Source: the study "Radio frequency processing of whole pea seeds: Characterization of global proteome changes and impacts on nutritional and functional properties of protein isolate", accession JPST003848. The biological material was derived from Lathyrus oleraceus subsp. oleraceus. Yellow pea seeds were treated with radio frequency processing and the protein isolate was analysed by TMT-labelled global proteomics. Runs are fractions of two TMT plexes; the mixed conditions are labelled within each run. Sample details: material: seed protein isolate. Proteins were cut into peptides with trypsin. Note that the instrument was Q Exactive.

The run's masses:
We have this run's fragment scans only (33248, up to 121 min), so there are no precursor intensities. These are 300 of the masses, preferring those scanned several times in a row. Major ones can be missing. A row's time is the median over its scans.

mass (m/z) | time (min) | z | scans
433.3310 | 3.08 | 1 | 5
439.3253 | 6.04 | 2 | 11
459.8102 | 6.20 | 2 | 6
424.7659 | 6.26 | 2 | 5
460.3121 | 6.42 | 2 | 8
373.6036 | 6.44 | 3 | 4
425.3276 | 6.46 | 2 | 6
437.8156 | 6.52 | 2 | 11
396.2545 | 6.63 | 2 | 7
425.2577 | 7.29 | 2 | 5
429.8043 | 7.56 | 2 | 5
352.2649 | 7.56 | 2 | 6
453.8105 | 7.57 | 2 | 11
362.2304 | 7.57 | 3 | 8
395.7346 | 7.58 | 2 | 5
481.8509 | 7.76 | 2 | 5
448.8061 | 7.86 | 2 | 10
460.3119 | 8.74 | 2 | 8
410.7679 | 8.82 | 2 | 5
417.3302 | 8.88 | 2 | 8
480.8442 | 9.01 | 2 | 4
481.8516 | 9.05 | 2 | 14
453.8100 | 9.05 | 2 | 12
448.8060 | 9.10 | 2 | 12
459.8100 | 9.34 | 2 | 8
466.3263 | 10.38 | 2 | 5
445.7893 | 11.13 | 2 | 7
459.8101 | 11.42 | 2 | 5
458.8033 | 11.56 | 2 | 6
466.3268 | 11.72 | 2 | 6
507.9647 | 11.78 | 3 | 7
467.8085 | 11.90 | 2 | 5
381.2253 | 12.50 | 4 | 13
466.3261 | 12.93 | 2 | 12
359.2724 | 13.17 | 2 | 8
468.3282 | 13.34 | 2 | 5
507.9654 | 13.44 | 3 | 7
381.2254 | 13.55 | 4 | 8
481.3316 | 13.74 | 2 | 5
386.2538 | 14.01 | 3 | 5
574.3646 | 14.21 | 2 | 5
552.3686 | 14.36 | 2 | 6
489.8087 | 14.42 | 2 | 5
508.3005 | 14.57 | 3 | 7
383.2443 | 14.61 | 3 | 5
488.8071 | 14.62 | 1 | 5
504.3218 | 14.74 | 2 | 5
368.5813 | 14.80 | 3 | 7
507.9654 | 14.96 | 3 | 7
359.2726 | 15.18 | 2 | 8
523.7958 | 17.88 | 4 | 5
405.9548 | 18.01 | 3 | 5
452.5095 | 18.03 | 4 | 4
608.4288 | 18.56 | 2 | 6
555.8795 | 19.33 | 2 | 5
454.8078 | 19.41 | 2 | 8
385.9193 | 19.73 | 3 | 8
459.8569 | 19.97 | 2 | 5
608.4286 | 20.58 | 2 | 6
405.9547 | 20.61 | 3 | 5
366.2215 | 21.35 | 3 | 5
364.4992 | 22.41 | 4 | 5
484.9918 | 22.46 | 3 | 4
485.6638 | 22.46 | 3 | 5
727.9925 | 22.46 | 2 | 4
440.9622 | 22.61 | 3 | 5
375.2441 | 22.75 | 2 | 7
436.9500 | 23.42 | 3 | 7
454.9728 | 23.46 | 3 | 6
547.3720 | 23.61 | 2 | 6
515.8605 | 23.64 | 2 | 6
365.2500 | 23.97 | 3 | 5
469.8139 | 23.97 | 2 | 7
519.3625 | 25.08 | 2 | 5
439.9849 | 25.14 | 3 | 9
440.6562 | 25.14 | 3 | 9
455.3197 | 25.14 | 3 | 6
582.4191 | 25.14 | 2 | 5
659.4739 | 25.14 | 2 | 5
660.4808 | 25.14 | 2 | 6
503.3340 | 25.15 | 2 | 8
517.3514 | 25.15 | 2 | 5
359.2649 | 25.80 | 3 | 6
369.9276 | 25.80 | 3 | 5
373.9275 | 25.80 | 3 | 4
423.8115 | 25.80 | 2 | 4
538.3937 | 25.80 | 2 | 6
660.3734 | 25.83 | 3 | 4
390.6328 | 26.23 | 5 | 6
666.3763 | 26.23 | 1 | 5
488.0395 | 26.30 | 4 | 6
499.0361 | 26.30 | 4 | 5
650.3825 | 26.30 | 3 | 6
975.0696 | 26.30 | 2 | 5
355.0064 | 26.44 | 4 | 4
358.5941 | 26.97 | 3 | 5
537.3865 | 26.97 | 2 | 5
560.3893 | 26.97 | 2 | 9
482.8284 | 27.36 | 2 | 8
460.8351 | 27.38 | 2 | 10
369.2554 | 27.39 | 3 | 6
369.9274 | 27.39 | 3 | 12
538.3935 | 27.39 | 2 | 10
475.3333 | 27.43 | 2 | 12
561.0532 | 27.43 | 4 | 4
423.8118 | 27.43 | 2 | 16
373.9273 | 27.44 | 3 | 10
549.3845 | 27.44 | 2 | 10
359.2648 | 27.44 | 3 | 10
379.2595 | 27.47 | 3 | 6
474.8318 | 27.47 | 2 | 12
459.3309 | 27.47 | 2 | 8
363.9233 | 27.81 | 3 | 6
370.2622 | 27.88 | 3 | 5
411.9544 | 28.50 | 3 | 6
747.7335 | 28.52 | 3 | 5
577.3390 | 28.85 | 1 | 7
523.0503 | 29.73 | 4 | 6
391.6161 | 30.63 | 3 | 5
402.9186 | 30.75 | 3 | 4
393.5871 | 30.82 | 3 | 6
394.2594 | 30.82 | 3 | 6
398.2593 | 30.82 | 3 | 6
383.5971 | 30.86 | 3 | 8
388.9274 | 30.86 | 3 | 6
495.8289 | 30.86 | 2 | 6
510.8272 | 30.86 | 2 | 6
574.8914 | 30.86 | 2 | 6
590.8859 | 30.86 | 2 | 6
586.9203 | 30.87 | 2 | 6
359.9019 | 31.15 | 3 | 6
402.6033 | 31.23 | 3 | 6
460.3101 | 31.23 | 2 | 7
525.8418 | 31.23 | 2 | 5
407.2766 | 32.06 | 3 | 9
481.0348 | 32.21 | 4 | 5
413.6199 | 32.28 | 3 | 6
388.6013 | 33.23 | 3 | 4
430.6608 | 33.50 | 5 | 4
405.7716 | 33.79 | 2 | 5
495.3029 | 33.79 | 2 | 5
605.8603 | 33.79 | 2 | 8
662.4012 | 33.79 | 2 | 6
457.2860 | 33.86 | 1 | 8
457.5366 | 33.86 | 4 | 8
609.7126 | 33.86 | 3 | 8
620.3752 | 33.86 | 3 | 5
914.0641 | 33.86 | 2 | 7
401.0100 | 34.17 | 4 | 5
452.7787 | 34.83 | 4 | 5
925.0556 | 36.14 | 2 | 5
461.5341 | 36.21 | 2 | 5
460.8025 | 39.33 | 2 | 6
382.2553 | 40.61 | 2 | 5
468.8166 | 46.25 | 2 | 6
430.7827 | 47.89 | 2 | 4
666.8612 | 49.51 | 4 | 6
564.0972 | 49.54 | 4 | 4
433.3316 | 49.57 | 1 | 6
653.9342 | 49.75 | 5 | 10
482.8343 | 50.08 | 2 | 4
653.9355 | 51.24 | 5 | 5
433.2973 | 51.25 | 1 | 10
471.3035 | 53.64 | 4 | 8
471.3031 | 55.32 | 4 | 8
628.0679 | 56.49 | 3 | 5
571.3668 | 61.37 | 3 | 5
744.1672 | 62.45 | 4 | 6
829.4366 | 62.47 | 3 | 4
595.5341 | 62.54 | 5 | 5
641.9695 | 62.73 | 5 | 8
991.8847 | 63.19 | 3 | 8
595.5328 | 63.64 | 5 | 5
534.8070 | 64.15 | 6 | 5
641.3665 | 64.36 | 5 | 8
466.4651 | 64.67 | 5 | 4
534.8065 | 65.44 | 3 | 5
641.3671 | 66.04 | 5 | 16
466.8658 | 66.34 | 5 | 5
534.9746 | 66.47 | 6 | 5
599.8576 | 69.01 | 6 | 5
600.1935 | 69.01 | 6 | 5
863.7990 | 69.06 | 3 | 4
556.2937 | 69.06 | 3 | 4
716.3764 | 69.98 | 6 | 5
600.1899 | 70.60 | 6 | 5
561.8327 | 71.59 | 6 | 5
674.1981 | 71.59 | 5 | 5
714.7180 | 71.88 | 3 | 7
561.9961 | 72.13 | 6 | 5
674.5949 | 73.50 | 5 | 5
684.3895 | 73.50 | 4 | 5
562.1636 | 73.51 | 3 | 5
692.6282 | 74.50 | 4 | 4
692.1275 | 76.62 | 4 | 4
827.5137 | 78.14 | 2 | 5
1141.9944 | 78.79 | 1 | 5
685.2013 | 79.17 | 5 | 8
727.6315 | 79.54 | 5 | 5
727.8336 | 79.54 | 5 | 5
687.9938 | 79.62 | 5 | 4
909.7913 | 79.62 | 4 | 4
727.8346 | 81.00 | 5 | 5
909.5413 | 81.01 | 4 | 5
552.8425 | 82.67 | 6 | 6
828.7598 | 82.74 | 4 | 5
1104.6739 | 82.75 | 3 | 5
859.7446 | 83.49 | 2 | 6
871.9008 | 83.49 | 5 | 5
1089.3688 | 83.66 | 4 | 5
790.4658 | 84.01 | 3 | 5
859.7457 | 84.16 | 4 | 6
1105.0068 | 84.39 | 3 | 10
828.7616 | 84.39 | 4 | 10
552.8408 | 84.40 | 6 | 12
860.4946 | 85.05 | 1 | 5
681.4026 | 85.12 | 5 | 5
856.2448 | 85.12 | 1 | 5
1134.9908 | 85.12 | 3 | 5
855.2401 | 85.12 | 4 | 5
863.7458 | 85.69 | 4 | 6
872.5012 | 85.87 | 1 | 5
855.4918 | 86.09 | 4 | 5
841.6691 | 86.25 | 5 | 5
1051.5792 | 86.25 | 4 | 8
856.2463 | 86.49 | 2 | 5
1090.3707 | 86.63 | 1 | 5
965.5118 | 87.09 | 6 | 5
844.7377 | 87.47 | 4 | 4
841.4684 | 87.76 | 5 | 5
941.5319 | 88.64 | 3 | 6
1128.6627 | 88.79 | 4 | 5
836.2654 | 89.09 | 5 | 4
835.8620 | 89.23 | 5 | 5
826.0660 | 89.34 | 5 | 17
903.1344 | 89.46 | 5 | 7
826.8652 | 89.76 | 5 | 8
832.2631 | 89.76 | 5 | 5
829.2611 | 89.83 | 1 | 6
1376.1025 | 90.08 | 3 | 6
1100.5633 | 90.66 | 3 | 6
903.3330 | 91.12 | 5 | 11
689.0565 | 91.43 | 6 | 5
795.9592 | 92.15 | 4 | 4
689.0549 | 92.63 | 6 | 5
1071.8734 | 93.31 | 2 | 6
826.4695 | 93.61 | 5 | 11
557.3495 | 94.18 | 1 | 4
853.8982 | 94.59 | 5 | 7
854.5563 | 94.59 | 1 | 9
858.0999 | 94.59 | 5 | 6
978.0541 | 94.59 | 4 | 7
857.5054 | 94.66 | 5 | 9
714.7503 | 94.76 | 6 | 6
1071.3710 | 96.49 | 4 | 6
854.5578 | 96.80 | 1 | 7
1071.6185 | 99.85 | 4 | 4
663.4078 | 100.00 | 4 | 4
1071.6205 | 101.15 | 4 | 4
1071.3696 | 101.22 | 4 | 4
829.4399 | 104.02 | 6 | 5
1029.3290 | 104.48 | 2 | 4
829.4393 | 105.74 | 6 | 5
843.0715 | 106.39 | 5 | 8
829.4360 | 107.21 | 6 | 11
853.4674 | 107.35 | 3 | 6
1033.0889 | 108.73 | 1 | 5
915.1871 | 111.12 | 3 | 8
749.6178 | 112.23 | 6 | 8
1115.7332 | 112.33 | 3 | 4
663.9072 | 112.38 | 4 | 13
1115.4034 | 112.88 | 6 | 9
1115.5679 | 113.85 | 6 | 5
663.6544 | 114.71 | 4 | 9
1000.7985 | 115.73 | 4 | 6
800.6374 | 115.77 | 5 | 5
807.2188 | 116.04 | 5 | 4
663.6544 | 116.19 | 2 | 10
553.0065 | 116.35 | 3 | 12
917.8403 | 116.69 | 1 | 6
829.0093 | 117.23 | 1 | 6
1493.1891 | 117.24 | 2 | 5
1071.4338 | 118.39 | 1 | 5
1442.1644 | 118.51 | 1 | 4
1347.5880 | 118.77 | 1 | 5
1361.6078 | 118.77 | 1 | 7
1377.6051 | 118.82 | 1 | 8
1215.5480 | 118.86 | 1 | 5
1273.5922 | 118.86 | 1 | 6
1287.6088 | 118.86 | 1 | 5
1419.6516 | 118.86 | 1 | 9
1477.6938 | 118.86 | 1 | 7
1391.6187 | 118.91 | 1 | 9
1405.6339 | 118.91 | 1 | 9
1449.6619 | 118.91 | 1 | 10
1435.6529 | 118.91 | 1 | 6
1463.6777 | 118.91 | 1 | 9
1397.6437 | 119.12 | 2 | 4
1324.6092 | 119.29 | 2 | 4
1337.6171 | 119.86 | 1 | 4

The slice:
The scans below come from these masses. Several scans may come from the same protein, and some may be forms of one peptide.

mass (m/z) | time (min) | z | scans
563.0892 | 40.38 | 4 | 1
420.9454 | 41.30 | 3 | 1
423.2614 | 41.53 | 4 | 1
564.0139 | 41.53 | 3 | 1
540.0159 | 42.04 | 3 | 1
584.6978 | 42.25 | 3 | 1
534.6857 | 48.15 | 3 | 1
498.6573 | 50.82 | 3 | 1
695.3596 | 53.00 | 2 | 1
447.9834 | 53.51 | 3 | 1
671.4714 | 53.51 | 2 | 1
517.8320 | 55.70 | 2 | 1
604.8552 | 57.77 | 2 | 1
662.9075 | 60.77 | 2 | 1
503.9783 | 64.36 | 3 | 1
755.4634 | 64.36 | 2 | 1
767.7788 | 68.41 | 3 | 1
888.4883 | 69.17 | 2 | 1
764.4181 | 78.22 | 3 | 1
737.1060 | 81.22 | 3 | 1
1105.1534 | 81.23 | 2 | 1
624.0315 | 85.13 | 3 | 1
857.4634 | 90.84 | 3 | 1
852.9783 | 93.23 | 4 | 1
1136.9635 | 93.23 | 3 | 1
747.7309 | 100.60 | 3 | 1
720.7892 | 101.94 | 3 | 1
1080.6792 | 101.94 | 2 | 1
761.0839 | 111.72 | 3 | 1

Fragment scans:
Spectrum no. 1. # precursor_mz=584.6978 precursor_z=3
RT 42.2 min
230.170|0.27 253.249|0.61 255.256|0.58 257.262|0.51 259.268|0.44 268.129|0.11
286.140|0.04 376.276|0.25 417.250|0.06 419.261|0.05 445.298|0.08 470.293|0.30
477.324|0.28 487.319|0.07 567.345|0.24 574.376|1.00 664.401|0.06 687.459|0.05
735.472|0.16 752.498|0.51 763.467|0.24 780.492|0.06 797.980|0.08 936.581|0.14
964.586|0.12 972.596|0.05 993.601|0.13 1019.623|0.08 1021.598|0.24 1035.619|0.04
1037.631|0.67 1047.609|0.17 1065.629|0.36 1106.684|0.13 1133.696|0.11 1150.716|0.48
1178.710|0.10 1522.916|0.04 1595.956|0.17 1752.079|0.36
Top hit: (+229.16)-TRPPVPSTIPTK(+229.16) [confident]
Annotated peaks: y1 = 376.276, y2 = 477.324, y3 = 574.376, y4 = 687.459, y7 = 972.596, b2 = 487.319, b5 = 780.492, b7 = 964.586, b8 = 1065.629, b9 = 1178.710, b2-NH3 = 470.293, b3-NH3 = 567.345, b4-NH3 = 664.401, b5-NH3 = 763.467, b8-H2O = 1047.609, a5 = 752.498, a7 = 936.581, a8 = 1037.631, a9 = 1150.716, precursor = 1752.079, internal PST-H2O = 268.129, internal PST = 286.140, cleaved tag = 230.170

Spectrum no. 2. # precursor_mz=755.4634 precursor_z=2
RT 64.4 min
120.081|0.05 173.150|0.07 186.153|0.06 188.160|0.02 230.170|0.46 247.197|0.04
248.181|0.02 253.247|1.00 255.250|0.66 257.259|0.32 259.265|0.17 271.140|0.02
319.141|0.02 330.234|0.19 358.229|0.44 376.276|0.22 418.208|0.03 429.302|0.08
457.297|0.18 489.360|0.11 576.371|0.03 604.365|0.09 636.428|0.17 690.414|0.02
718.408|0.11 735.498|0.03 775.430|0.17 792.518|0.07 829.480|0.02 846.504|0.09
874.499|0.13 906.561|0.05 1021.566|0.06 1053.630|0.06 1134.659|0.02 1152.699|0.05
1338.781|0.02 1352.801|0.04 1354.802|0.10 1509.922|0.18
Top hit: (+229.16)-QVFNGVFLK(+229.16) [confident]
Annotated peaks: y1 = 376.276, y2 = 489.360, y3 = 636.428, y4 = 735.498, y5 = 792.518, y6 = 906.561, y7 = 1053.630, y8 = 1152.699, b1 = 358.229, b2 = 457.297, b3 = 604.365, b4 = 718.408, b5 = 775.430, b6 = 874.499, b7 = 1021.566, b8 = 1134.659, a1 = 330.234, a2 = 429.302, a3 = 576.371, a4 = 690.414, a6 = 846.504, precursor = 1509.922, internal NGV = 271.140, internal FNG = 319.141, internal VFNG = 418.208, F immonium = 120.081, cleaved tag = 230.170

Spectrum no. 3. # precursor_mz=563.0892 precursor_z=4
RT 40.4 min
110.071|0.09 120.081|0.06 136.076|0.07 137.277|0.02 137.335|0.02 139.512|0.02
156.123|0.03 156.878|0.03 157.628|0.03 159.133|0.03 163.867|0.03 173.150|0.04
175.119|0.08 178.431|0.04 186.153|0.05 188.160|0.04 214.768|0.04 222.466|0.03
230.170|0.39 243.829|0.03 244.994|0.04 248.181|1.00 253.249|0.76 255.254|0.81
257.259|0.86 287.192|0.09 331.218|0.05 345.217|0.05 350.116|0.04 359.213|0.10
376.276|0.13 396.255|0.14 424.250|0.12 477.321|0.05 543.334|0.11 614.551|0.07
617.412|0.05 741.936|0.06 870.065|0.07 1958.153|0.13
Top hit: no reliable match

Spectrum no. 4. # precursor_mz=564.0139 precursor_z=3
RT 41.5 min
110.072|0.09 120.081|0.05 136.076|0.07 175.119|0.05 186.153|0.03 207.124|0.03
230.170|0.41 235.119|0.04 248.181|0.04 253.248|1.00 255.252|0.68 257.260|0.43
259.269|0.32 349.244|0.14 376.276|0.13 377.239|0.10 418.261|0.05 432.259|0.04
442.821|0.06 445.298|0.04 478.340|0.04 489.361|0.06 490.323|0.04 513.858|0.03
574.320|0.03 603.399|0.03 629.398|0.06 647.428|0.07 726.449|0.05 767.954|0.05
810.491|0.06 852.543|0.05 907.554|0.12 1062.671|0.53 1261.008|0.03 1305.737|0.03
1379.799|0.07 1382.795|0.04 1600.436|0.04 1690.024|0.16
Top hit: (+229.16)-FLRPHYGTLK(+229.16) [confident]
Annotated peaks: y1 = 376.276, y2 = 489.361, y4 = 647.428, y5 = 810.491, b1 = 377.239, b2 = 490.323, b3-NH3 = 629.398, b4-NH3 = 726.449, b5-NH3 2+ = 432.259, a1 = 349.244, precursor = 1690.024, H immonium = 110.072, F immonium = 120.081, Y immonium = 136.076, cleaved tag = 230.170

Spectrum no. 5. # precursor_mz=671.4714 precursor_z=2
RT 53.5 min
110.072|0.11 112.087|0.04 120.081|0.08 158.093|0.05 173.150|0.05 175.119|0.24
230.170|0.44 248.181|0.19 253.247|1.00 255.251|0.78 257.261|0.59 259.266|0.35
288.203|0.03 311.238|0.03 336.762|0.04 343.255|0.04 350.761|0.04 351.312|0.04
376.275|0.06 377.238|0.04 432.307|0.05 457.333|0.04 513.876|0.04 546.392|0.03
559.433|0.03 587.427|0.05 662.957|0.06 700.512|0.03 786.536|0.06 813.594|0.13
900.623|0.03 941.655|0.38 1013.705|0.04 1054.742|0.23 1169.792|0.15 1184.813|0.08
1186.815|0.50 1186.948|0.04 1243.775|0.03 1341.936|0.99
Top hit: (+229.16)-K(+229.16)ILQLLR [confident]
Annotated peaks: y1 = 175.119, y2 = 288.203, b1 = 587.427, b2 = 700.512, b3 = 813.594, b4 = 941.655, b5 = 1054.742, y1-NH3 = 158.093, a1 = 559.433, precursor-NH3 2+ = 662.957, precursor = 1341.936, R-NH3 immonium = 112.087, cleaved tag = 230.170

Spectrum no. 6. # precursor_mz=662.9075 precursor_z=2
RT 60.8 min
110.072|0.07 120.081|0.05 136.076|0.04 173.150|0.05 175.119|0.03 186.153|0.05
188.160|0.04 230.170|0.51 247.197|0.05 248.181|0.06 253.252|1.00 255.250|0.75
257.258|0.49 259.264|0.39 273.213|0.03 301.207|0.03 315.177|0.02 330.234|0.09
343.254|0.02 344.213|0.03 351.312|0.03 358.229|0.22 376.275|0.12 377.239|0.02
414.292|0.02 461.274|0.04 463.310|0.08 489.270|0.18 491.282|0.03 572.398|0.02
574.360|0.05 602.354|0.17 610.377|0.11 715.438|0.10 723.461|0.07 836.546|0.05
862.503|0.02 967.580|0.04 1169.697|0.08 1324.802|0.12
Top hit: (+229.16)-QMLLFSK(+229.16) [confident]
Annotated peaks: y1 = 376.275, y2 = 463.310, y3 = 610.377, y4 = 723.461, y5 = 836.546, y6 = 967.580, b1 = 358.229, b2 = 489.270, b3 = 602.354, b4 = 715.438, b5 = 862.503, a1 = 330.234, a2 = 461.274, a3 = 574.360, precursor = 1324.802, F immonium = 120.081, cleaved tag = 230.170

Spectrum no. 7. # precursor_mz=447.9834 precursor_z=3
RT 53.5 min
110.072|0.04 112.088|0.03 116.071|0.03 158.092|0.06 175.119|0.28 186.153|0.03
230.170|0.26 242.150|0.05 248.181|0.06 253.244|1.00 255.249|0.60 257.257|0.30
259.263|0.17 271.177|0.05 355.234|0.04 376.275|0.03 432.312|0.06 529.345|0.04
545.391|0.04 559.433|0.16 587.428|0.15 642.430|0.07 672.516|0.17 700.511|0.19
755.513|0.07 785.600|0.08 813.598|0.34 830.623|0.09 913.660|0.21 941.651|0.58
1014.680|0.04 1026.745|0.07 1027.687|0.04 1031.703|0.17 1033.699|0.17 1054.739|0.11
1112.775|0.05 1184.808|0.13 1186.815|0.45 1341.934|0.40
The same neutral mass as scan 5, in a different charge state and at about the same time. Shared peaks include scan 5's b1, b2, b3, b4, b5 and y1.
Top hit: (+229.16)-K(+229.16)ILQLLR [confident]
Annotated peaks: y1 = 175.119, y4 = 529.345, y5 = 642.430, y6 = 755.513, b1 = 587.428, b2 = 700.511, b3 = 813.598, b4 = 941.651, b5 = 1054.739, y1-NH3 = 158.092, y2-NH3 = 271.177, a1 = 559.433, a2 = 672.516, a3 = 785.600, a4 = 913.660, a5 = 1026.745, precursor = 1341.934, internal ILQ = 355.234, R-NH3 immonium = 112.088, cleaved tag = 230.170

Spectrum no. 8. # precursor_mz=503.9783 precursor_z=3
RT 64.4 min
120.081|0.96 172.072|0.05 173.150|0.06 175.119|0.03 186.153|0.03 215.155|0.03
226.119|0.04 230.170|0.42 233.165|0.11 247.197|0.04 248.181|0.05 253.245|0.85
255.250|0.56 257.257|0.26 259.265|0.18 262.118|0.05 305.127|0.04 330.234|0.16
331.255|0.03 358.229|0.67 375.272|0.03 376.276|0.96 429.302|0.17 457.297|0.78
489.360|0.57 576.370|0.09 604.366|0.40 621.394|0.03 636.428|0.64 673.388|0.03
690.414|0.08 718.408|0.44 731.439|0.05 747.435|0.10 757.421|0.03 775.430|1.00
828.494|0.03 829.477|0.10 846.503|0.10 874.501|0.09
The same neutral mass as scan 2, at another charge and at about the same time. Recurring here: scan 2's b2, b3, b4, b5, b6, y1, y2 and y3.
Top hit: (+229.16)-QVFNGVFLK(+229.16) [confident]
Annotated peaks: y1 = 376.276, y2 = 489.360, y3 = 636.428, b1 = 358.229, b2 = 457.297, b3 = 604.366, b4 = 718.408, b5 = 775.430, b6 = 874.501, b5-H2O = 757.421, a1 = 330.234, a2 = 429.302, a3 = 576.370, a4 = 690.414, a5 = 747.435, a6 = 846.503, internal NG = 172.072, internal FN = 262.118, F immonium = 120.081, cleaved tag = 230.170

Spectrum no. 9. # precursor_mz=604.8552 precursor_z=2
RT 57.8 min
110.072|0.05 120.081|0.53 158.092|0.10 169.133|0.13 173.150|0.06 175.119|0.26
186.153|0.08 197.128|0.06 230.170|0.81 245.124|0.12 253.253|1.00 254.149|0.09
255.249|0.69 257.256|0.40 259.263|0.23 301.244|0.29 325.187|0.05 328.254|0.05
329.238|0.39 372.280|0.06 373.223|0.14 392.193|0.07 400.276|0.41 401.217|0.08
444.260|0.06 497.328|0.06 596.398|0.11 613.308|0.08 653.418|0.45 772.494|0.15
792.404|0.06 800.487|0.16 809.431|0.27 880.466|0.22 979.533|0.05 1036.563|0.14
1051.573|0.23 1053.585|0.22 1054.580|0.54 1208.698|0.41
Top hit: (+229.16)-VAPVGFFSR [confident]
Annotated peaks: y1 = 175.119, y5 = 613.308, y7 = 809.431, y8 = 880.466, b1 = 329.238, b2 = 400.276, b3 = 497.328, b4 = 596.398, b5 = 653.418, b6 = 800.487, y1-NH3 = 158.092, y2-NH3 = 245.124, y3-NH3 = 392.193, y7-NH3 = 792.404, a1 = 301.244, a2 = 372.280, a6 = 772.494, precursor = 1208.698, internal PVG = 254.149, internal APVG = 325.187, internal PVGF = 401.217, F immonium = 120.081, cleaved tag = 230.170

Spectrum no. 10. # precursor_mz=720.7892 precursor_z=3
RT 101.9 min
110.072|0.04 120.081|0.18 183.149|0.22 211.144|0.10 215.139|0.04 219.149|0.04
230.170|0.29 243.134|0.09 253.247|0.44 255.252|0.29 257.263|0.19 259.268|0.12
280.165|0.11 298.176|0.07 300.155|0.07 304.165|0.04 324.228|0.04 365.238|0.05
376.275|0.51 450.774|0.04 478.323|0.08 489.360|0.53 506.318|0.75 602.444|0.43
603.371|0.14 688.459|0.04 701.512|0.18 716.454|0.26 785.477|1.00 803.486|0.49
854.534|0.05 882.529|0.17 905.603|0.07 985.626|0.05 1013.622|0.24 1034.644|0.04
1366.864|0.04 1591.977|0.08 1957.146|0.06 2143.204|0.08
Top hit: (+229.16)-YIPISPILEGFVILK(+229.16) [confident]
Annotated peaks: y1 = 376.275, y2 = 489.360, y3 = 602.444, y4 = 701.512, y6 = 905.603, y7 = 1034.644, b2 = 506.318, b3 = 603.371, b4 = 716.454, b5 = 803.486, b7 = 1013.622, b5-H2O = 785.477, b6-H2O = 882.529, a1 = 365.238, a2 = 478.323, a4 = 688.459, a7 = 985.626, internal IP-CO = 183.149, internal IP = 211.144, internal LE-CO = 215.139, internal LE = 243.134, internal PIS-H2O = 280.165, internal PIS = 298.176, internal LEG = 300.155, internal GFV = 304.165, internal IPI = 324.228, F immonium = 120.081, cleaved tag = 230.170

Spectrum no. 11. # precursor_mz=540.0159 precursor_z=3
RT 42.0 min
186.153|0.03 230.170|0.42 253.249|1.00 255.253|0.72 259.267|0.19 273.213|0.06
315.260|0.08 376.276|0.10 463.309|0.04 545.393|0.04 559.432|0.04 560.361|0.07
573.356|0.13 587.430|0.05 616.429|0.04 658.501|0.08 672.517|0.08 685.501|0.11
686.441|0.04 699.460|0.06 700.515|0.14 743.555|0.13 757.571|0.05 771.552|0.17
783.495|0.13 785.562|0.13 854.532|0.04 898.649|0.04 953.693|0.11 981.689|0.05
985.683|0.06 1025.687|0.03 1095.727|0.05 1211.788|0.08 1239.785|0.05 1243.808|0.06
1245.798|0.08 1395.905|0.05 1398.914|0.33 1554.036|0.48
Top hit: (+229.16)-LK(+229.16)APLGGM(+15.99)K(+229.16) [probable]
Annotated peaks: y1 = 376.276, b2 = 700.515, b3 = 771.552, b5 = 981.689, b7 = 1095.727, y4-CH4SO = 573.356, y5-CH4SO = 686.441, y6-CH4SO = 783.495, y7-CH4SO = 854.532, y8-CH4SO = 1211.788, a1 = 315.260, a2 = 672.517, a3 = 743.555, a5 = 953.693, cleaved tag = 230.170

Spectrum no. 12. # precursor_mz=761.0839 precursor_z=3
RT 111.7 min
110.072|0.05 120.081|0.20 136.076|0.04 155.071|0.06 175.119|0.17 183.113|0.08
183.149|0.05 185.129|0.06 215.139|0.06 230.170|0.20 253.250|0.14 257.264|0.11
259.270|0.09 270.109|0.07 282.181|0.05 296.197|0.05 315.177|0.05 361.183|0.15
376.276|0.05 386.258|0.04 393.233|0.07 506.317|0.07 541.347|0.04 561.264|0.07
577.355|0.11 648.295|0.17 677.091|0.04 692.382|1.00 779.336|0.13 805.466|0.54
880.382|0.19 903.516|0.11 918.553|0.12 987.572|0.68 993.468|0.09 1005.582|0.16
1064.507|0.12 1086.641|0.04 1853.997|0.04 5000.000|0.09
Top hit: (+229.16)-YLADILSVLALTMSAEGER [confident]
Annotated peaks: y1 = 175.119, y3 = 361.183, y5 = 561.264, y6 = 648.295, y7 = 779.336, y8 = 880.382, y9 = 993.468, y10 = 1064.507, b1 = 393.233, b2 = 506.317, b3 = 577.355, b4 = 692.382, b5 = 805.466, b6 = 918.553, b7 = 1005.582, b7-H2O = 987.572, b8-H2O = 1086.641, internal LA = 185.129, internal LT = 215.139, Y immonium = 136.076, cleaved tag = 230.170

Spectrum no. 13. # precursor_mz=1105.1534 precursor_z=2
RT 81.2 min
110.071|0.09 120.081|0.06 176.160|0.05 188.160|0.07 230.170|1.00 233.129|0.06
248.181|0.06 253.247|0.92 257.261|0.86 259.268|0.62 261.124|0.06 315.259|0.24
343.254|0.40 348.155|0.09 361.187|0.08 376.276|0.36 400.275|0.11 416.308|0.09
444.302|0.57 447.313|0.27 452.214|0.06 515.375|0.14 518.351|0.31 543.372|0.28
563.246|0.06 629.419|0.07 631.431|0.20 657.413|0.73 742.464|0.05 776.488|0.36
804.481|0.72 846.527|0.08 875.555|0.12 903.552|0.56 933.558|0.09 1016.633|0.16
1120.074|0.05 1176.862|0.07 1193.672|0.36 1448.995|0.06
Top hit: (+229.16)-LTVNFVLPYSSQLAAK(+229.16) [confident]
Annotated peaks: y1 = 376.276, y2 = 447.313, y3 = 518.351, y4 = 631.431, y6 = 846.527, y7 = 933.558, y9 = 1193.672, b1 = 343.254, b2 = 444.302, b3 = 543.372, b4 = 657.413, b5 = 804.481, b6 = 903.552, b7 = 1016.633, y5-NH3 = 742.464, a1 = 315.259, a2 = 416.308, a3 = 515.375, a4 = 629.419, a5 = 776.488, a6 = 875.555, internal PY-CO = 233.129, internal PY = 261.124, internal PYS = 348.155, internal VNF = 361.187, internal PYSSQ = 563.246, F immonium = 120.081, cleaved tag = 230.170

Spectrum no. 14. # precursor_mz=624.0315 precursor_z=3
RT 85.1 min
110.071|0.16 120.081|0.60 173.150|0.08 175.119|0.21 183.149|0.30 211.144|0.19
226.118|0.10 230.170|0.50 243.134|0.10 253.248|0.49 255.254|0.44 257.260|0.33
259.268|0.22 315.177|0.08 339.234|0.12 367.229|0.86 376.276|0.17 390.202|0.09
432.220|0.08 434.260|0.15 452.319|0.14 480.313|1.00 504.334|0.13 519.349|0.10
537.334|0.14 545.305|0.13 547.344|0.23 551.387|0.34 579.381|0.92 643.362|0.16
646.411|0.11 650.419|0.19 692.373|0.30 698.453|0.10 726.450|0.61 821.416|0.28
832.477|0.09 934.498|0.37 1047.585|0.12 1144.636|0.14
Top hit: (+229.16)-HLVFPLLEFLQER [confident]
Annotated peaks: y1 = 175.119, y3 = 432.220, y4 = 545.305, y5 = 692.373, y6 = 821.416, y7 = 934.498, y8 = 1047.585, y9 = 1144.636, b1 = 367.229, b2 = 480.313, b3 = 579.381, b4 = 726.450, a1 = 339.234, a2 = 452.319, a3 = 551.387, a4 = 698.453, internal PL-CO = 183.149, internal PL = 211.144, internal LE = 243.134, internal LEF = 390.202, H immonium = 110.071, F immonium = 120.081, cleaved tag = 230.170

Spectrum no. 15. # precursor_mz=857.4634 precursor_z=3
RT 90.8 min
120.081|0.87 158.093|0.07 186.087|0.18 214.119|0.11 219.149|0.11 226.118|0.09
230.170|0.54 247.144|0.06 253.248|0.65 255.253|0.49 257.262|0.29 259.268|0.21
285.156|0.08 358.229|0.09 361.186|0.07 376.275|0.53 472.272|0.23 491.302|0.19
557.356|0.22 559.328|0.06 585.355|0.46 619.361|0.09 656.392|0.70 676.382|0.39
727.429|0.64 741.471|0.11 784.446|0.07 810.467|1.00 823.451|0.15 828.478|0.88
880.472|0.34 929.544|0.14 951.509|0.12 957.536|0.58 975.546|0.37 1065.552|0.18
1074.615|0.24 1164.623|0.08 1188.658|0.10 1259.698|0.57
Top hit: (+229.16)-QNLAATFVNAFVNAGFGQDK(+229.16) [confident]
Annotated peaks: y1 = 376.275, y2 = 491.302, y3 = 619.361, y4 = 676.382, y5 = 823.451, y6 = 880.472, y7 = 951.509, y8 = 1065.552, y9 = 1164.623, b1 = 358.229, b2 = 472.272, b3 = 585.355, b4 = 656.392, b5 = 727.429, b6 = 828.478, b7 = 975.546, b8 = 1074.615, b9 = 1188.658, b10 = 1259.698, b6-H2O = 810.467, b7-H2O = 957.536, a3 = 557.356, internal NA-CO = 158.093, internal NA = 186.087, internal VN = 214.119, internal FV-CO = 219.149, internal FV = 247.144, internal VNA = 285.156, internal FVN = 361.186, F immonium = 120.081, cleaved tag = 230.170

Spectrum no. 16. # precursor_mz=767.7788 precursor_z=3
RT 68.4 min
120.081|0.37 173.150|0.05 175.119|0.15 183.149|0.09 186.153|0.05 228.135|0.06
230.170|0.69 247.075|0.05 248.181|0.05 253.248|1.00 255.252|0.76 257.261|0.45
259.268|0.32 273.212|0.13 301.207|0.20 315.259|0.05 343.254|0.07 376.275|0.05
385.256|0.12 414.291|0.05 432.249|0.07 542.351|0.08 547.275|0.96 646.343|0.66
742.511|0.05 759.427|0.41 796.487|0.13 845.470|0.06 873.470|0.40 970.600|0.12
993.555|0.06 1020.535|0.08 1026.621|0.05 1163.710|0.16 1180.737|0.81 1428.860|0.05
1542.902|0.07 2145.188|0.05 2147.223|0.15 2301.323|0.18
Top hit: (+229.16)-AMDVLNFTPLNNK(+229.16)PIR [confident]
Annotated peaks: y1 = 175.119, y3 = 385.256, y4 = 742.511, y6 = 970.600, y7 2+ = 542.351, y8 = 1180.737, y10 = 1428.860, y11 = 1542.902, b1 = 301.207, b2 = 432.249, b3 = 547.275, b4 = 646.343, b5 = 759.427, b6 = 873.470, b7 = 1020.535, y8-NH3 = 1163.710, a1 = 273.212, a6 = 845.470, precursor = 2301.323, internal LN = 228.135, internal MD = 247.075, internal PLNNK(+229.16) = 796.487, F immonium = 120.081, cleaved tag = 230.170

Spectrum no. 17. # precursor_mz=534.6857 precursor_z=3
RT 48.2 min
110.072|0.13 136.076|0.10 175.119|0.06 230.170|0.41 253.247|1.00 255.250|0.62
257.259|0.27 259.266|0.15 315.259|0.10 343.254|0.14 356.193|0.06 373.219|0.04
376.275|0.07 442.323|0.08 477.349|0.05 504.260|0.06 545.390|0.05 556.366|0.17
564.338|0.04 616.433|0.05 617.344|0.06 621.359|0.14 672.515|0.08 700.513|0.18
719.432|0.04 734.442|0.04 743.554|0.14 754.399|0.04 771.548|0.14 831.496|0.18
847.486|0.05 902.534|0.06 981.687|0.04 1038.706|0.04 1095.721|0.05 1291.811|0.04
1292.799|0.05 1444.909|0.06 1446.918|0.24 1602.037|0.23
Compared with scan 11, this peptide measures about 15.99 Da lighter. Recurring here: that scan's b2, b3, b5, b7 and y1.
Top hit: (+229.16)-LK(+229.16)APLGGMK(+229.16) [confident]
Annotated peaks: y1 = 376.275, y3 = 564.338, y4 = 621.359, y5 = 734.442, y6 = 831.496, y7 = 902.534, b1 = 343.254, b2 = 700.513, b3 = 771.548, b5 = 981.687, b6 = 1038.706, b7 = 1095.721, a1 = 315.259, a2 = 672.515, a3 = 743.554, precursor = 1602.037, cleaved tag = 230.170
Probably co-isolated: (+229.16)-LVNYQHLMPTR (3+, m/z 534.30): y1 = 175.119, y3 = 373.219, b2 = 442.323, y4 = 504.260, b3 = 556.366, y5 = 617.344, b4 = 719.432, y6 = 754.399, b5 = 847.486

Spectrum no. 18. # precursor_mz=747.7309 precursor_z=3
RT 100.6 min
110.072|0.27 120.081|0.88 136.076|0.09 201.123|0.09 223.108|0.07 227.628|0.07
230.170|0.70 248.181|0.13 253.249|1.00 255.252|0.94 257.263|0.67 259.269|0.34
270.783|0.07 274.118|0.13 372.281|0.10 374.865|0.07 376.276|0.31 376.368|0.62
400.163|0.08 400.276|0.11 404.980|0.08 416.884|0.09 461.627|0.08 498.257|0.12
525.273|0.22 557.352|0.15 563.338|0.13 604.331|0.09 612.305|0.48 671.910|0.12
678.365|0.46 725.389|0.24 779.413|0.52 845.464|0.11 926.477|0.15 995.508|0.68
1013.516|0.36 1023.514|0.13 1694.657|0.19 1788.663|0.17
Top hit: [+229.1629]-GLYDTFSVFGSILSC[+45.9877]K[+229.1629] [probable]
Annotated peaks: y1 = 376.276, y2 = 525.273, y3 = 612.305, y4 = 725.389, b2 = 400.276, b3 = 563.338, b4 = 678.365, b5 = 779.413, b6 = 926.477, b7 = 1013.516, b7-H2O = 995.508, a2 = 372.281, internal SI = 201.123, F immonium = 120.081, Y immonium = 136.076, cleaved tag = 230.170

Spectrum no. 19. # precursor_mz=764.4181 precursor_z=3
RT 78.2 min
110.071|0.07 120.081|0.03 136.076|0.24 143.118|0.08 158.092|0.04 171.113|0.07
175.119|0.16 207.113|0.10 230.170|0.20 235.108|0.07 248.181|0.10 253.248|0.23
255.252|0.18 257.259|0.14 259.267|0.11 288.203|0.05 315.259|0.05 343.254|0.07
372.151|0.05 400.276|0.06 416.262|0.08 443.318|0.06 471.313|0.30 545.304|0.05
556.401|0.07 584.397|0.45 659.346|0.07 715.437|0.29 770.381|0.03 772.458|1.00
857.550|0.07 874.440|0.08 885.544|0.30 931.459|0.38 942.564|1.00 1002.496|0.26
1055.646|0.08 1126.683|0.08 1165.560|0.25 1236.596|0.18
Top hit: (+229.16)-IGAIMGLGIAYAGSQNEQLR [confident]
Annotated peaks: y1 = 175.119, y2 = 288.203, y3 = 416.262, y4 = 545.304, y5 = 659.346, y7 = 874.440, y8 = 931.459, y9 = 1002.496, y10 = 1165.560, y11 = 1236.596, b1 = 343.254, b2 = 400.276, b3 = 471.313, b4 = 584.397, b5 = 715.437, b6 = 772.458, b7 = 885.544, b8 = 942.564, b9 = 1055.646, b10 = 1126.683, y1-NH3 = 158.092, y6-NH3 = 770.381, a1 = 315.259, a3 = 443.318, a4 = 556.401, a7 = 857.550, internal GL-CO = 143.118, internal GL = 171.113, internal AY-CO = 207.113, internal AY = 235.108, internal QNE = 372.151, Y immonium = 136.076, cleaved tag = 230.170

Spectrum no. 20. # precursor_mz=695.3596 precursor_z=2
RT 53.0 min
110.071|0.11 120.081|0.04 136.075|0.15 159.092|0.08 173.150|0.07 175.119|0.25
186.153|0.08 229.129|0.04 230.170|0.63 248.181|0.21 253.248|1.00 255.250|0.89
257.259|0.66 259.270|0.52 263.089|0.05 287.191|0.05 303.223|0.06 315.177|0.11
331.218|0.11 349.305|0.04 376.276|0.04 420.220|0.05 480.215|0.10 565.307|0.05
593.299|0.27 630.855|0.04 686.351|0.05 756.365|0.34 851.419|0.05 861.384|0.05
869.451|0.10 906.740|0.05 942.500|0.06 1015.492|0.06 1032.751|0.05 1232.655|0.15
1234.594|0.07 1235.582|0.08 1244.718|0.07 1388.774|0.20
Top hit: [+229.1629]-TC[+45.9877]LYLTSSAR [probable]
Annotated peaks: y1 = 175.119, y4 = 420.220, b1 = 331.218, b2 = 480.215, b3 = 593.299, b4 = 756.365, b5 = 869.451, y2-NH3 = 229.129, y3-H2O = 315.177, a1 = 303.223, a3 = 565.307, precursor-H2O 2+ = 686.351, Y immonium = 136.075, cleaved tag = 230.170

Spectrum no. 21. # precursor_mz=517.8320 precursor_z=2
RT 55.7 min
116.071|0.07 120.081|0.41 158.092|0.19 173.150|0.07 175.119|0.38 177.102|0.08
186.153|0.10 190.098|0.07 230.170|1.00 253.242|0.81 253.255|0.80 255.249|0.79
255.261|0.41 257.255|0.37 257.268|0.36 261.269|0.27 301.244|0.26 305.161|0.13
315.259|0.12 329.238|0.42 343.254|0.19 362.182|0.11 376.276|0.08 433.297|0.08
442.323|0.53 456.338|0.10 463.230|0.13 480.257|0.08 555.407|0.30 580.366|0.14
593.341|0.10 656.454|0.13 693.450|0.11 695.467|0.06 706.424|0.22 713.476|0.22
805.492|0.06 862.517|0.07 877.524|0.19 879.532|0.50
Top hit: (+229.16)-VLLTGFR [confident]
Annotated peaks: y1 = 175.119, y4 = 480.257, y5 = 593.341, y6 = 706.424, b1 = 329.238, b2 = 442.323, b3 = 555.407, b4 = 656.454, b5 = 713.476, y1-NH3 = 158.092, y2-NH3 = 305.161, y3-NH3 = 362.182, y4-NH3 = 463.230, b5-H2O = 695.467, a1 = 301.244, F immonium = 120.081, cleaved tag = 230.170

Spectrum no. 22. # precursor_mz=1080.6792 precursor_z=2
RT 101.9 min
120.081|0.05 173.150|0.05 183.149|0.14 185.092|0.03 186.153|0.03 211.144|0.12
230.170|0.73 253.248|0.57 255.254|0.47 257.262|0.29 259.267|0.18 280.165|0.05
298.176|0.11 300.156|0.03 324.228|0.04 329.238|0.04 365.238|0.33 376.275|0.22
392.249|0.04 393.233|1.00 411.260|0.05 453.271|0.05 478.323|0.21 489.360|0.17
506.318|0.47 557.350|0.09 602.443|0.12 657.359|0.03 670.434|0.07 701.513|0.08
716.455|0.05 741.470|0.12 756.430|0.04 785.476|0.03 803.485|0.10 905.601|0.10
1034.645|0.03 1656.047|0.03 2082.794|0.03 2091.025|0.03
The same neutral mass as scan 10, in a different charge state and at about the same time. Recurring here: scan 10's b4, b5, y1, y2, y3, y4, y6 and y7.
Top hit: (+229.16)-YIPISPILEGFVILK(+229.16) [confident]
Annotated peaks: y1 = 376.275, y2 = 489.360, y3 = 602.443, y4 = 701.513, y6 = 905.601, y7 = 1034.645, b1 = 393.233, b2 = 506.318, b4 = 716.455, b5 = 803.485, y10-H2O 2+ = 670.434, b5-H2O = 785.476, a1 = 365.238, a2 = 478.323, internal IP-CO = 183.149, internal SP = 185.092, internal IP = 211.144, internal PIS-H2O = 280.165, internal PIS = 298.176, internal LEG = 300.156, internal IPI = 324.228, internal IPIS = 411.260, internal PILE = 453.271, internal PILEGF = 657.359, F immonium = 120.081, cleaved tag = 230.170

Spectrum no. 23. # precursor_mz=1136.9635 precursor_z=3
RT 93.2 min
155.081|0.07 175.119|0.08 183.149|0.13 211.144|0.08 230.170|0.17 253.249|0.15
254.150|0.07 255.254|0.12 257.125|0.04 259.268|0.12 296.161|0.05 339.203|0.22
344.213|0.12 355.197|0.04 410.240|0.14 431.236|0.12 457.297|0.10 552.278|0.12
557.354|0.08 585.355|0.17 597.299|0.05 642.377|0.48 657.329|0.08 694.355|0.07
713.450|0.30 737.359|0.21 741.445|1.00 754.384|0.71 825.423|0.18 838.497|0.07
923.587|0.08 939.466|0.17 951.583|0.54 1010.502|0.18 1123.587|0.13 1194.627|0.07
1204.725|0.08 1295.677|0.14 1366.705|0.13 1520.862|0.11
Top hit: (+229.16)-NLQGVPLPGVTGGTPIQALATALANAPPEQQR [confident]
Annotated peaks: y1 = 175.119, y3 = 431.236, y5 = 657.329, y6 = 754.384, y7 = 825.423, y8 = 939.466, y9 = 1010.502, y10 = 1123.587, y11 = 1194.627, y12 = 1295.677, y13 = 1366.705, b1 = 344.213, b2 = 457.297, b3 = 585.355, b4 = 642.377, b5 = 741.445, b6 = 838.497, b7 = 951.583, b10 = 1204.725, b14 = 1520.862, y6-NH3 = 737.359, a5 = 713.450, a7 = 923.587, internal PG = 155.081, internal PL-CO = 183.149, internal PL = 211.144, internal GVP = 254.150, internal QQ = 257.125, internal PIQ = 339.203, internal PGVT = 355.197, internal PIQA = 410.240, cleaved tag = 230.170

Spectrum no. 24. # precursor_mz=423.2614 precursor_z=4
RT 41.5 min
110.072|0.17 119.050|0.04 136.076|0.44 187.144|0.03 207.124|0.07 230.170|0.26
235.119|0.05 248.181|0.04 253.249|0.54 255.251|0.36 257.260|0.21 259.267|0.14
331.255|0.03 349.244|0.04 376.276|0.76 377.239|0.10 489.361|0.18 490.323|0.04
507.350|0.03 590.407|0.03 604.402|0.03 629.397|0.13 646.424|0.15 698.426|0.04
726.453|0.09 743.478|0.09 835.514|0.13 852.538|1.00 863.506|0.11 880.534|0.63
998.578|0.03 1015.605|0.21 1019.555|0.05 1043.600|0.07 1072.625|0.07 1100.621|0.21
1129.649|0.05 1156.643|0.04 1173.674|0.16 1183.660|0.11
The same neutral mass as scan 4, at another charge and at about the same time. Recurring here: scan 4's b1, b2, y1 and y2.
Top hit: (+229.16)-FLRPHYGTLK(+229.16) [confident]
Annotated peaks: y1 = 376.276, y2 = 489.361, y3 = 590.407, b1 = 377.239, b2 = 490.323, b3 = 646.424, b4 = 743.478, b5 = 880.534, b6 = 1043.600, b7 = 1100.621, b3-NH3 = 629.397, b4-NH3 = 726.453, b5-NH3 = 863.506, b8-H2O = 1183.660, a1 = 349.244, a5 = 852.538, a6 = 1015.605, a7 = 1072.625, internal PH-CO = 207.124, internal PH = 235.119, H immonium = 110.072, Y immonium = 136.076, cleaved tag = 230.170

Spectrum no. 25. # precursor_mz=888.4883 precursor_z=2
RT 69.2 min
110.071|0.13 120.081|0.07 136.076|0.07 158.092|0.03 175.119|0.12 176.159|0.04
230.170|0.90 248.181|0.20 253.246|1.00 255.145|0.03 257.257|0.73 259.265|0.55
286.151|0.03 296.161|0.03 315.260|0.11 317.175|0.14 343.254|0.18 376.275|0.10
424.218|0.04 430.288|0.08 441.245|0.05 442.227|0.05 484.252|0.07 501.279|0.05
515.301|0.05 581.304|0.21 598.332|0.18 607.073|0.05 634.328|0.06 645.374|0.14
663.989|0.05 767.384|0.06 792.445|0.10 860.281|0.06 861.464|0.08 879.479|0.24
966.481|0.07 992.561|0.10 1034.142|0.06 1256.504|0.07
Top hit: (+229.16)-LSSAGFSIWPPTQR [confident]
Annotated peaks: y1 = 175.119, y4 = 501.279, y5 = 598.332, b1 = 343.254, b2 = 430.288, b5 = 645.374, b6 = 792.445, b7 = 879.479, b8 = 992.561, y1-NH3 = 158.092, y2-NH3 = 286.151, y4-NH3 = 484.252, y5-NH3 = 581.304, y6-NH3 = 767.384, b7-H2O = 861.464, a1 = 315.260, internal PPT = 296.161, internal PPTQ = 424.218, F immonium = 120.081, cleaved tag = 230.170

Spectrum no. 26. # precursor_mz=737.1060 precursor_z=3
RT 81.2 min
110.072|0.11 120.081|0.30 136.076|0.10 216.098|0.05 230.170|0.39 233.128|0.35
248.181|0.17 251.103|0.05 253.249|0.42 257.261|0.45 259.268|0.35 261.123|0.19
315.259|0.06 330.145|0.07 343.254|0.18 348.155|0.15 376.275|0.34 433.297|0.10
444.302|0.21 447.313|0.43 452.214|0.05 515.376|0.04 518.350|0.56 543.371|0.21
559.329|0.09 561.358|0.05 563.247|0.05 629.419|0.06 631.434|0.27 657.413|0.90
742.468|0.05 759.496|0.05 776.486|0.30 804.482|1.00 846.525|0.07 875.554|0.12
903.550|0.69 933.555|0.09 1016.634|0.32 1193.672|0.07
The same neutral mass as scan 13, in a different charge state and at about the same time. Shared peaks include that scan's b7, y1, y2, y3, y4, y6, y7 and y9.
Top hit: (+229.16)-LTVNFVLPYSSQLAAK(+229.16) [confident]
Annotated peaks: y1 = 376.275, y2 = 447.313, y3 = 518.350, y4 = 631.434, y5 = 759.496, y6 = 846.525, y7 = 933.555, y9 = 1193.672, b1 = 343.254, b2 = 444.302, b3 = 543.371, b4 = 657.413, b5 = 804.482, b6 = 903.550, b7 = 1016.634, y5-NH3 = 742.468, a1 = 315.259, a3 = 515.376, a4 = 629.419, a5 = 776.486, a6 = 875.554, internal SQ = 216.098, internal PY-CO = 233.128, internal YS = 251.103, internal PY = 261.123, internal PYS-H2O = 330.145, internal PYS = 348.155, internal PYSSQ = 563.247, F immonium = 120.081, Y immonium = 136.076, cleaved tag = 230.170

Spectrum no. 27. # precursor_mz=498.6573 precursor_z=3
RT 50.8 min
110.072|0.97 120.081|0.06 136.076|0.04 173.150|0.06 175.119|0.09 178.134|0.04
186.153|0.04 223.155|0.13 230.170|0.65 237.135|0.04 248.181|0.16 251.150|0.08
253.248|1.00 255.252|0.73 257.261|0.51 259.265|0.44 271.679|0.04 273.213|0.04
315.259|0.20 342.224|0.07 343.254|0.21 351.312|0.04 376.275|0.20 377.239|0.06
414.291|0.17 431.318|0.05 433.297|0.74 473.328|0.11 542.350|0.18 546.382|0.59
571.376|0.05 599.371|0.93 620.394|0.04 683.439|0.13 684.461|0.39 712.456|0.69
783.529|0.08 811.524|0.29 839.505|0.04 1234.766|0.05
Top hit: (+229.16)-IAQGLVHLGK(+229.16) [confident]
Annotated peaks: y1 = 376.275, y2 = 433.297, y3 = 546.382, y4 = 683.439, y4 2+ = 342.224, b1 = 343.254, b2 = 414.291, b3 = 542.350, b4 = 599.371, b5 = 712.456, b6 = 811.524, a1 = 315.259, a4 = 571.376, a5 = 684.461, a6 = 783.529, internal HL-CO = 223.155, internal VH = 237.135, internal HL = 251.150, H immonium = 110.072, cleaved tag = 230.170

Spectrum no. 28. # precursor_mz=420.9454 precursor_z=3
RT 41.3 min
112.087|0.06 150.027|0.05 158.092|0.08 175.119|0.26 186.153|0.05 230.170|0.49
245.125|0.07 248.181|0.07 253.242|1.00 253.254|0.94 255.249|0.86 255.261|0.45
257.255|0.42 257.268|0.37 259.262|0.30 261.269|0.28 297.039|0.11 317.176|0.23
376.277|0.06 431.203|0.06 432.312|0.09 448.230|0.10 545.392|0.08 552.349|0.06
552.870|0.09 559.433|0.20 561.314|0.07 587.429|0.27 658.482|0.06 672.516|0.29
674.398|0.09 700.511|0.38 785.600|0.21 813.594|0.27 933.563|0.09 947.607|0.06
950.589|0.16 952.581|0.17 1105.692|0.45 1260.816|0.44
Top hit: (+229.16)-K(+229.16)LIAMAR [probable]
Annotated peaks: y1 = 175.119, y4 = 448.230, y5 = 561.314, y6 = 674.398, b1 = 587.429, b2 = 700.511, b3 = 813.594, y1-NH3 = 158.092, y4-NH3 = 431.203, a1 = 559.433, a2 = 672.516, a3 = 785.600, precursor = 1260.816, R-NH3 immonium = 112.087, cleaved tag = 230.170

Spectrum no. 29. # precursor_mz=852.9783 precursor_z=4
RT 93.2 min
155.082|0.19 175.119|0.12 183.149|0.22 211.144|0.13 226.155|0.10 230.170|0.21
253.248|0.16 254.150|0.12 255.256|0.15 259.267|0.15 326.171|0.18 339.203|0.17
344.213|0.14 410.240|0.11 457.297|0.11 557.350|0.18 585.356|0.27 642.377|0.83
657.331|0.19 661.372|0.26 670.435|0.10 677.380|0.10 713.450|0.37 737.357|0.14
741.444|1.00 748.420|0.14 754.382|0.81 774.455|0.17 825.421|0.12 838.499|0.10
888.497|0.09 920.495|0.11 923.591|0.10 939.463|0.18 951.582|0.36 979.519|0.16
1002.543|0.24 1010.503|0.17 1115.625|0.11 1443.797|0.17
Same neutral mass as scan 23, in a different charge state and at about the same time. Shared peaks include that scan's b6, b7, y1, y5, y6, y7, y8 and y9.
Top hit: (+229.16)-NLQGVPLPGVTGGTPIQALATALANAPPEQQR [probable]
Annotated peaks: y1 = 175.119, y5 = 657.331, y6 = 754.382, y7 = 825.421, y8 = 939.463, y9 = 1010.503, b1 = 344.213, b2 = 457.297, b3 = 585.356, b4 = 642.377, b5 = 741.444, b6 = 838.499, b7 = 951.582, y6-NH3 = 737.357, a5 = 713.450, a7 = 923.591, internal PG = 155.082, internal PL-CO = 183.149, internal PL = 211.144, internal GVP = 254.150, internal PIQ = 339.203, internal PIQA = 410.240, cleaved tag = 230.170

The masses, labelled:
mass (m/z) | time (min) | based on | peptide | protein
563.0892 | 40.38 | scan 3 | not assigned | -
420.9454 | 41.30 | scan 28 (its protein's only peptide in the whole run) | (+229.16)-K(+229.16)LIAMAR | Protein FLX-like 1 (A0A9D5BKG6) (rests on one peptide)
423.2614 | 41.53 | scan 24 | (+229.16)-FLRPHYGTLK(+229.16) | 26S proteasome non-ATPase regulatory subunit 2 homolog (A0A9D4VQC8)
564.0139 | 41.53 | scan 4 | (+229.16)-FLRPHYGTLK(+229.16) | 26S proteasome non-ATPase regulatory subunit 2 homolog (A0A9D4VQC8)
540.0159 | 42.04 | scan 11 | (+229.16)-LK(+229.16)APLGGM(+15.99)K(+229.16) | 60S ribosomal protein L7-4 (A0A9D5GYW1)
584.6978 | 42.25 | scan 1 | (+229.16)-TRPPVPSTIPTK(+229.16) | ATP synthase subunit delta', mitochondrial (Q41000)
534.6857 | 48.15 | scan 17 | (+229.16)-LK(+229.16)APLGGMK(+229.16) | 60S ribosomal protein L7-4 (A0A9D5GYW1)
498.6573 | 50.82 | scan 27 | (+229.16)-IAQGLVHLGK(+229.16) | 26S proteasome non-ATPase regulatory subunit 2 homolog (A0A9D4VQC8)
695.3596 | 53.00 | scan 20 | [+229.1629]-TC[+45.9877]LYLTSSAR | 26S proteasome non-ATPase regulatory subunit 2 homolog (A0A9D4VQC8)
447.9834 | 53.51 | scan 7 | (+229.16)-K(+229.16)ILQLLR | 60S ribosomal protein L7-4 (A0A9D5GYW1)
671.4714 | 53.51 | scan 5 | (+229.16)-K(+229.16)ILQLLR | 60S ribosomal protein L7-4 (A0A9D5GYW1)
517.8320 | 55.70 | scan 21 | (+229.16)-VLLTGFR | 26S proteasome non-ATPase regulatory subunit 8 A (A0A9D5A2Z4)
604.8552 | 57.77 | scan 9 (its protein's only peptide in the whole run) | (+229.16)-VAPVGFFSR | Triose phosphate/phosphate translocator, chloroplastic (P21727) (rests on one peptide)
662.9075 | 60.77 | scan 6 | (+229.16)-QMLLFSK(+229.16) | 26S proteasome non-ATPase regulatory subunit 8 A (A0A9D5A2Z4)
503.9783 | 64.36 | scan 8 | (+229.16)-QVFNGVFLK(+229.16) | 60S ribosomal protein L7-4 (A0A9D5GYW1)
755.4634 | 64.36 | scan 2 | (+229.16)-QVFNGVFLK(+229.16) | 60S ribosomal protein L7-4 (A0A9D5GYW1)
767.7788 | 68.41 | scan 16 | (+229.16)-AMDVLNFTPLNNK(+229.16)PIR | Polyadenylate-binding protein (A0A9D4WMI5)
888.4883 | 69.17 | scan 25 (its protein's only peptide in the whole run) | (+229.16)-LSSAGFSIWPPTQR | WPP domain-containing protein (A0A9D4WM09) (rests on one peptide)
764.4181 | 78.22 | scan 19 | (+229.16)-IGAIMGLGIAYAGSQNEQLR | 26S proteasome non-ATPase regulatory subunit 2 homolog (A0A9D4VQC8)
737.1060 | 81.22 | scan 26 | (+229.16)-LTVNFVLPYSSQLAAK(+229.16) | ATP synthase subunit delta', mitochondrial (Q41000)
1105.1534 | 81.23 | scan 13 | (+229.16)-LTVNFVLPYSSQLAAK(+229.16) | ATP synthase subunit delta', mitochondrial (Q41000)
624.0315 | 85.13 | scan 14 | (+229.16)-HLVFPLLEFLQER | Eukaryotic translation initiation factor 3 subunit E (A0A9D4X241)
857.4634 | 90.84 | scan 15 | (+229.16)-QNLAATFVNAFVNAGFGQDK(+229.16) | 26S proteasome non-ATPase regulatory subunit 2 homolog (A0A9D4VQC8)
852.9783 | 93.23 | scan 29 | (+229.16)-NLQGVPLPGVTGGTPIQALATALANAPPEQQR | Polyadenylate-binding protein (A0A9D4WMI5)
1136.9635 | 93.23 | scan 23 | (+229.16)-NLQGVPLPGVTGGTPIQALATALANAPPEQQR | Polyadenylate-binding protein (A0A9D4WMI5)
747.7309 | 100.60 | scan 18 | [+229.1629]-GLYDTFSVFGSILSC[+45.9877]K[+229.1629] | Polyadenylate-binding protein (A0A9D4WMI5)
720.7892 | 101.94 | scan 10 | (+229.16)-YIPISPILEGFVILK(+229.16) | 26S proteasome non-ATPase regulatory subunit 2 homolog (A0A9D4VQC8)
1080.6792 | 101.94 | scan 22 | (+229.16)-YIPISPILEGFVILK(+229.16) | 26S proteasome non-ATPase regulatory subunit 2 homolog (A0A9D4VQC8)
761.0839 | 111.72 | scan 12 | (+229.16)-YLADILSVLALTMSAEGER | 26S proteasome non-ATPase regulatory subunit 2 homolog (A0A9D4VQC8)

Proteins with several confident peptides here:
- Scans 1, 13 and 26: 2 peptides of ATP synthase subunit delta', mitochondrial (Q41000). These scans cover residues 55-82 of its 197 residues.
- Scans 2, 5, 7, 8, 11 and 17: 3 peptides of 60S ribosomal protein L7-4 (KIW84_013959, A0A9D5GYW1). These scans cover residues 103-109, 112-120 and 209-217 of its 244 residues.
- Scans 4, 10, 12, 15, 19, 20, 22, 24 and 27: 7 peptides of 26S proteasome non-ATPase regulatory subunit 2 homolog (KIW84_073756, A0A9D4VQC8). These scans cover residues 86-95, 109-127, 218-227, 362-381, 479-498, 741-750 and 864-878 of its 886 residues.
- Scans 6 and 21: 2 peptides of 26S proteasome non-ATPase regulatory subunit 8 A (KIW84_060552, A0A9D5A2Z4). These scans cover residues 36-42 and 205-211 of its 267 residues.
- Scans 16, 18, 23 and 29: 3 peptides of Polyadenylate-binding protein (KIW84_051447, A0A9D4WMI5). These scans cover residues 80-95, 126-141 and 510-541 of its 622 residues.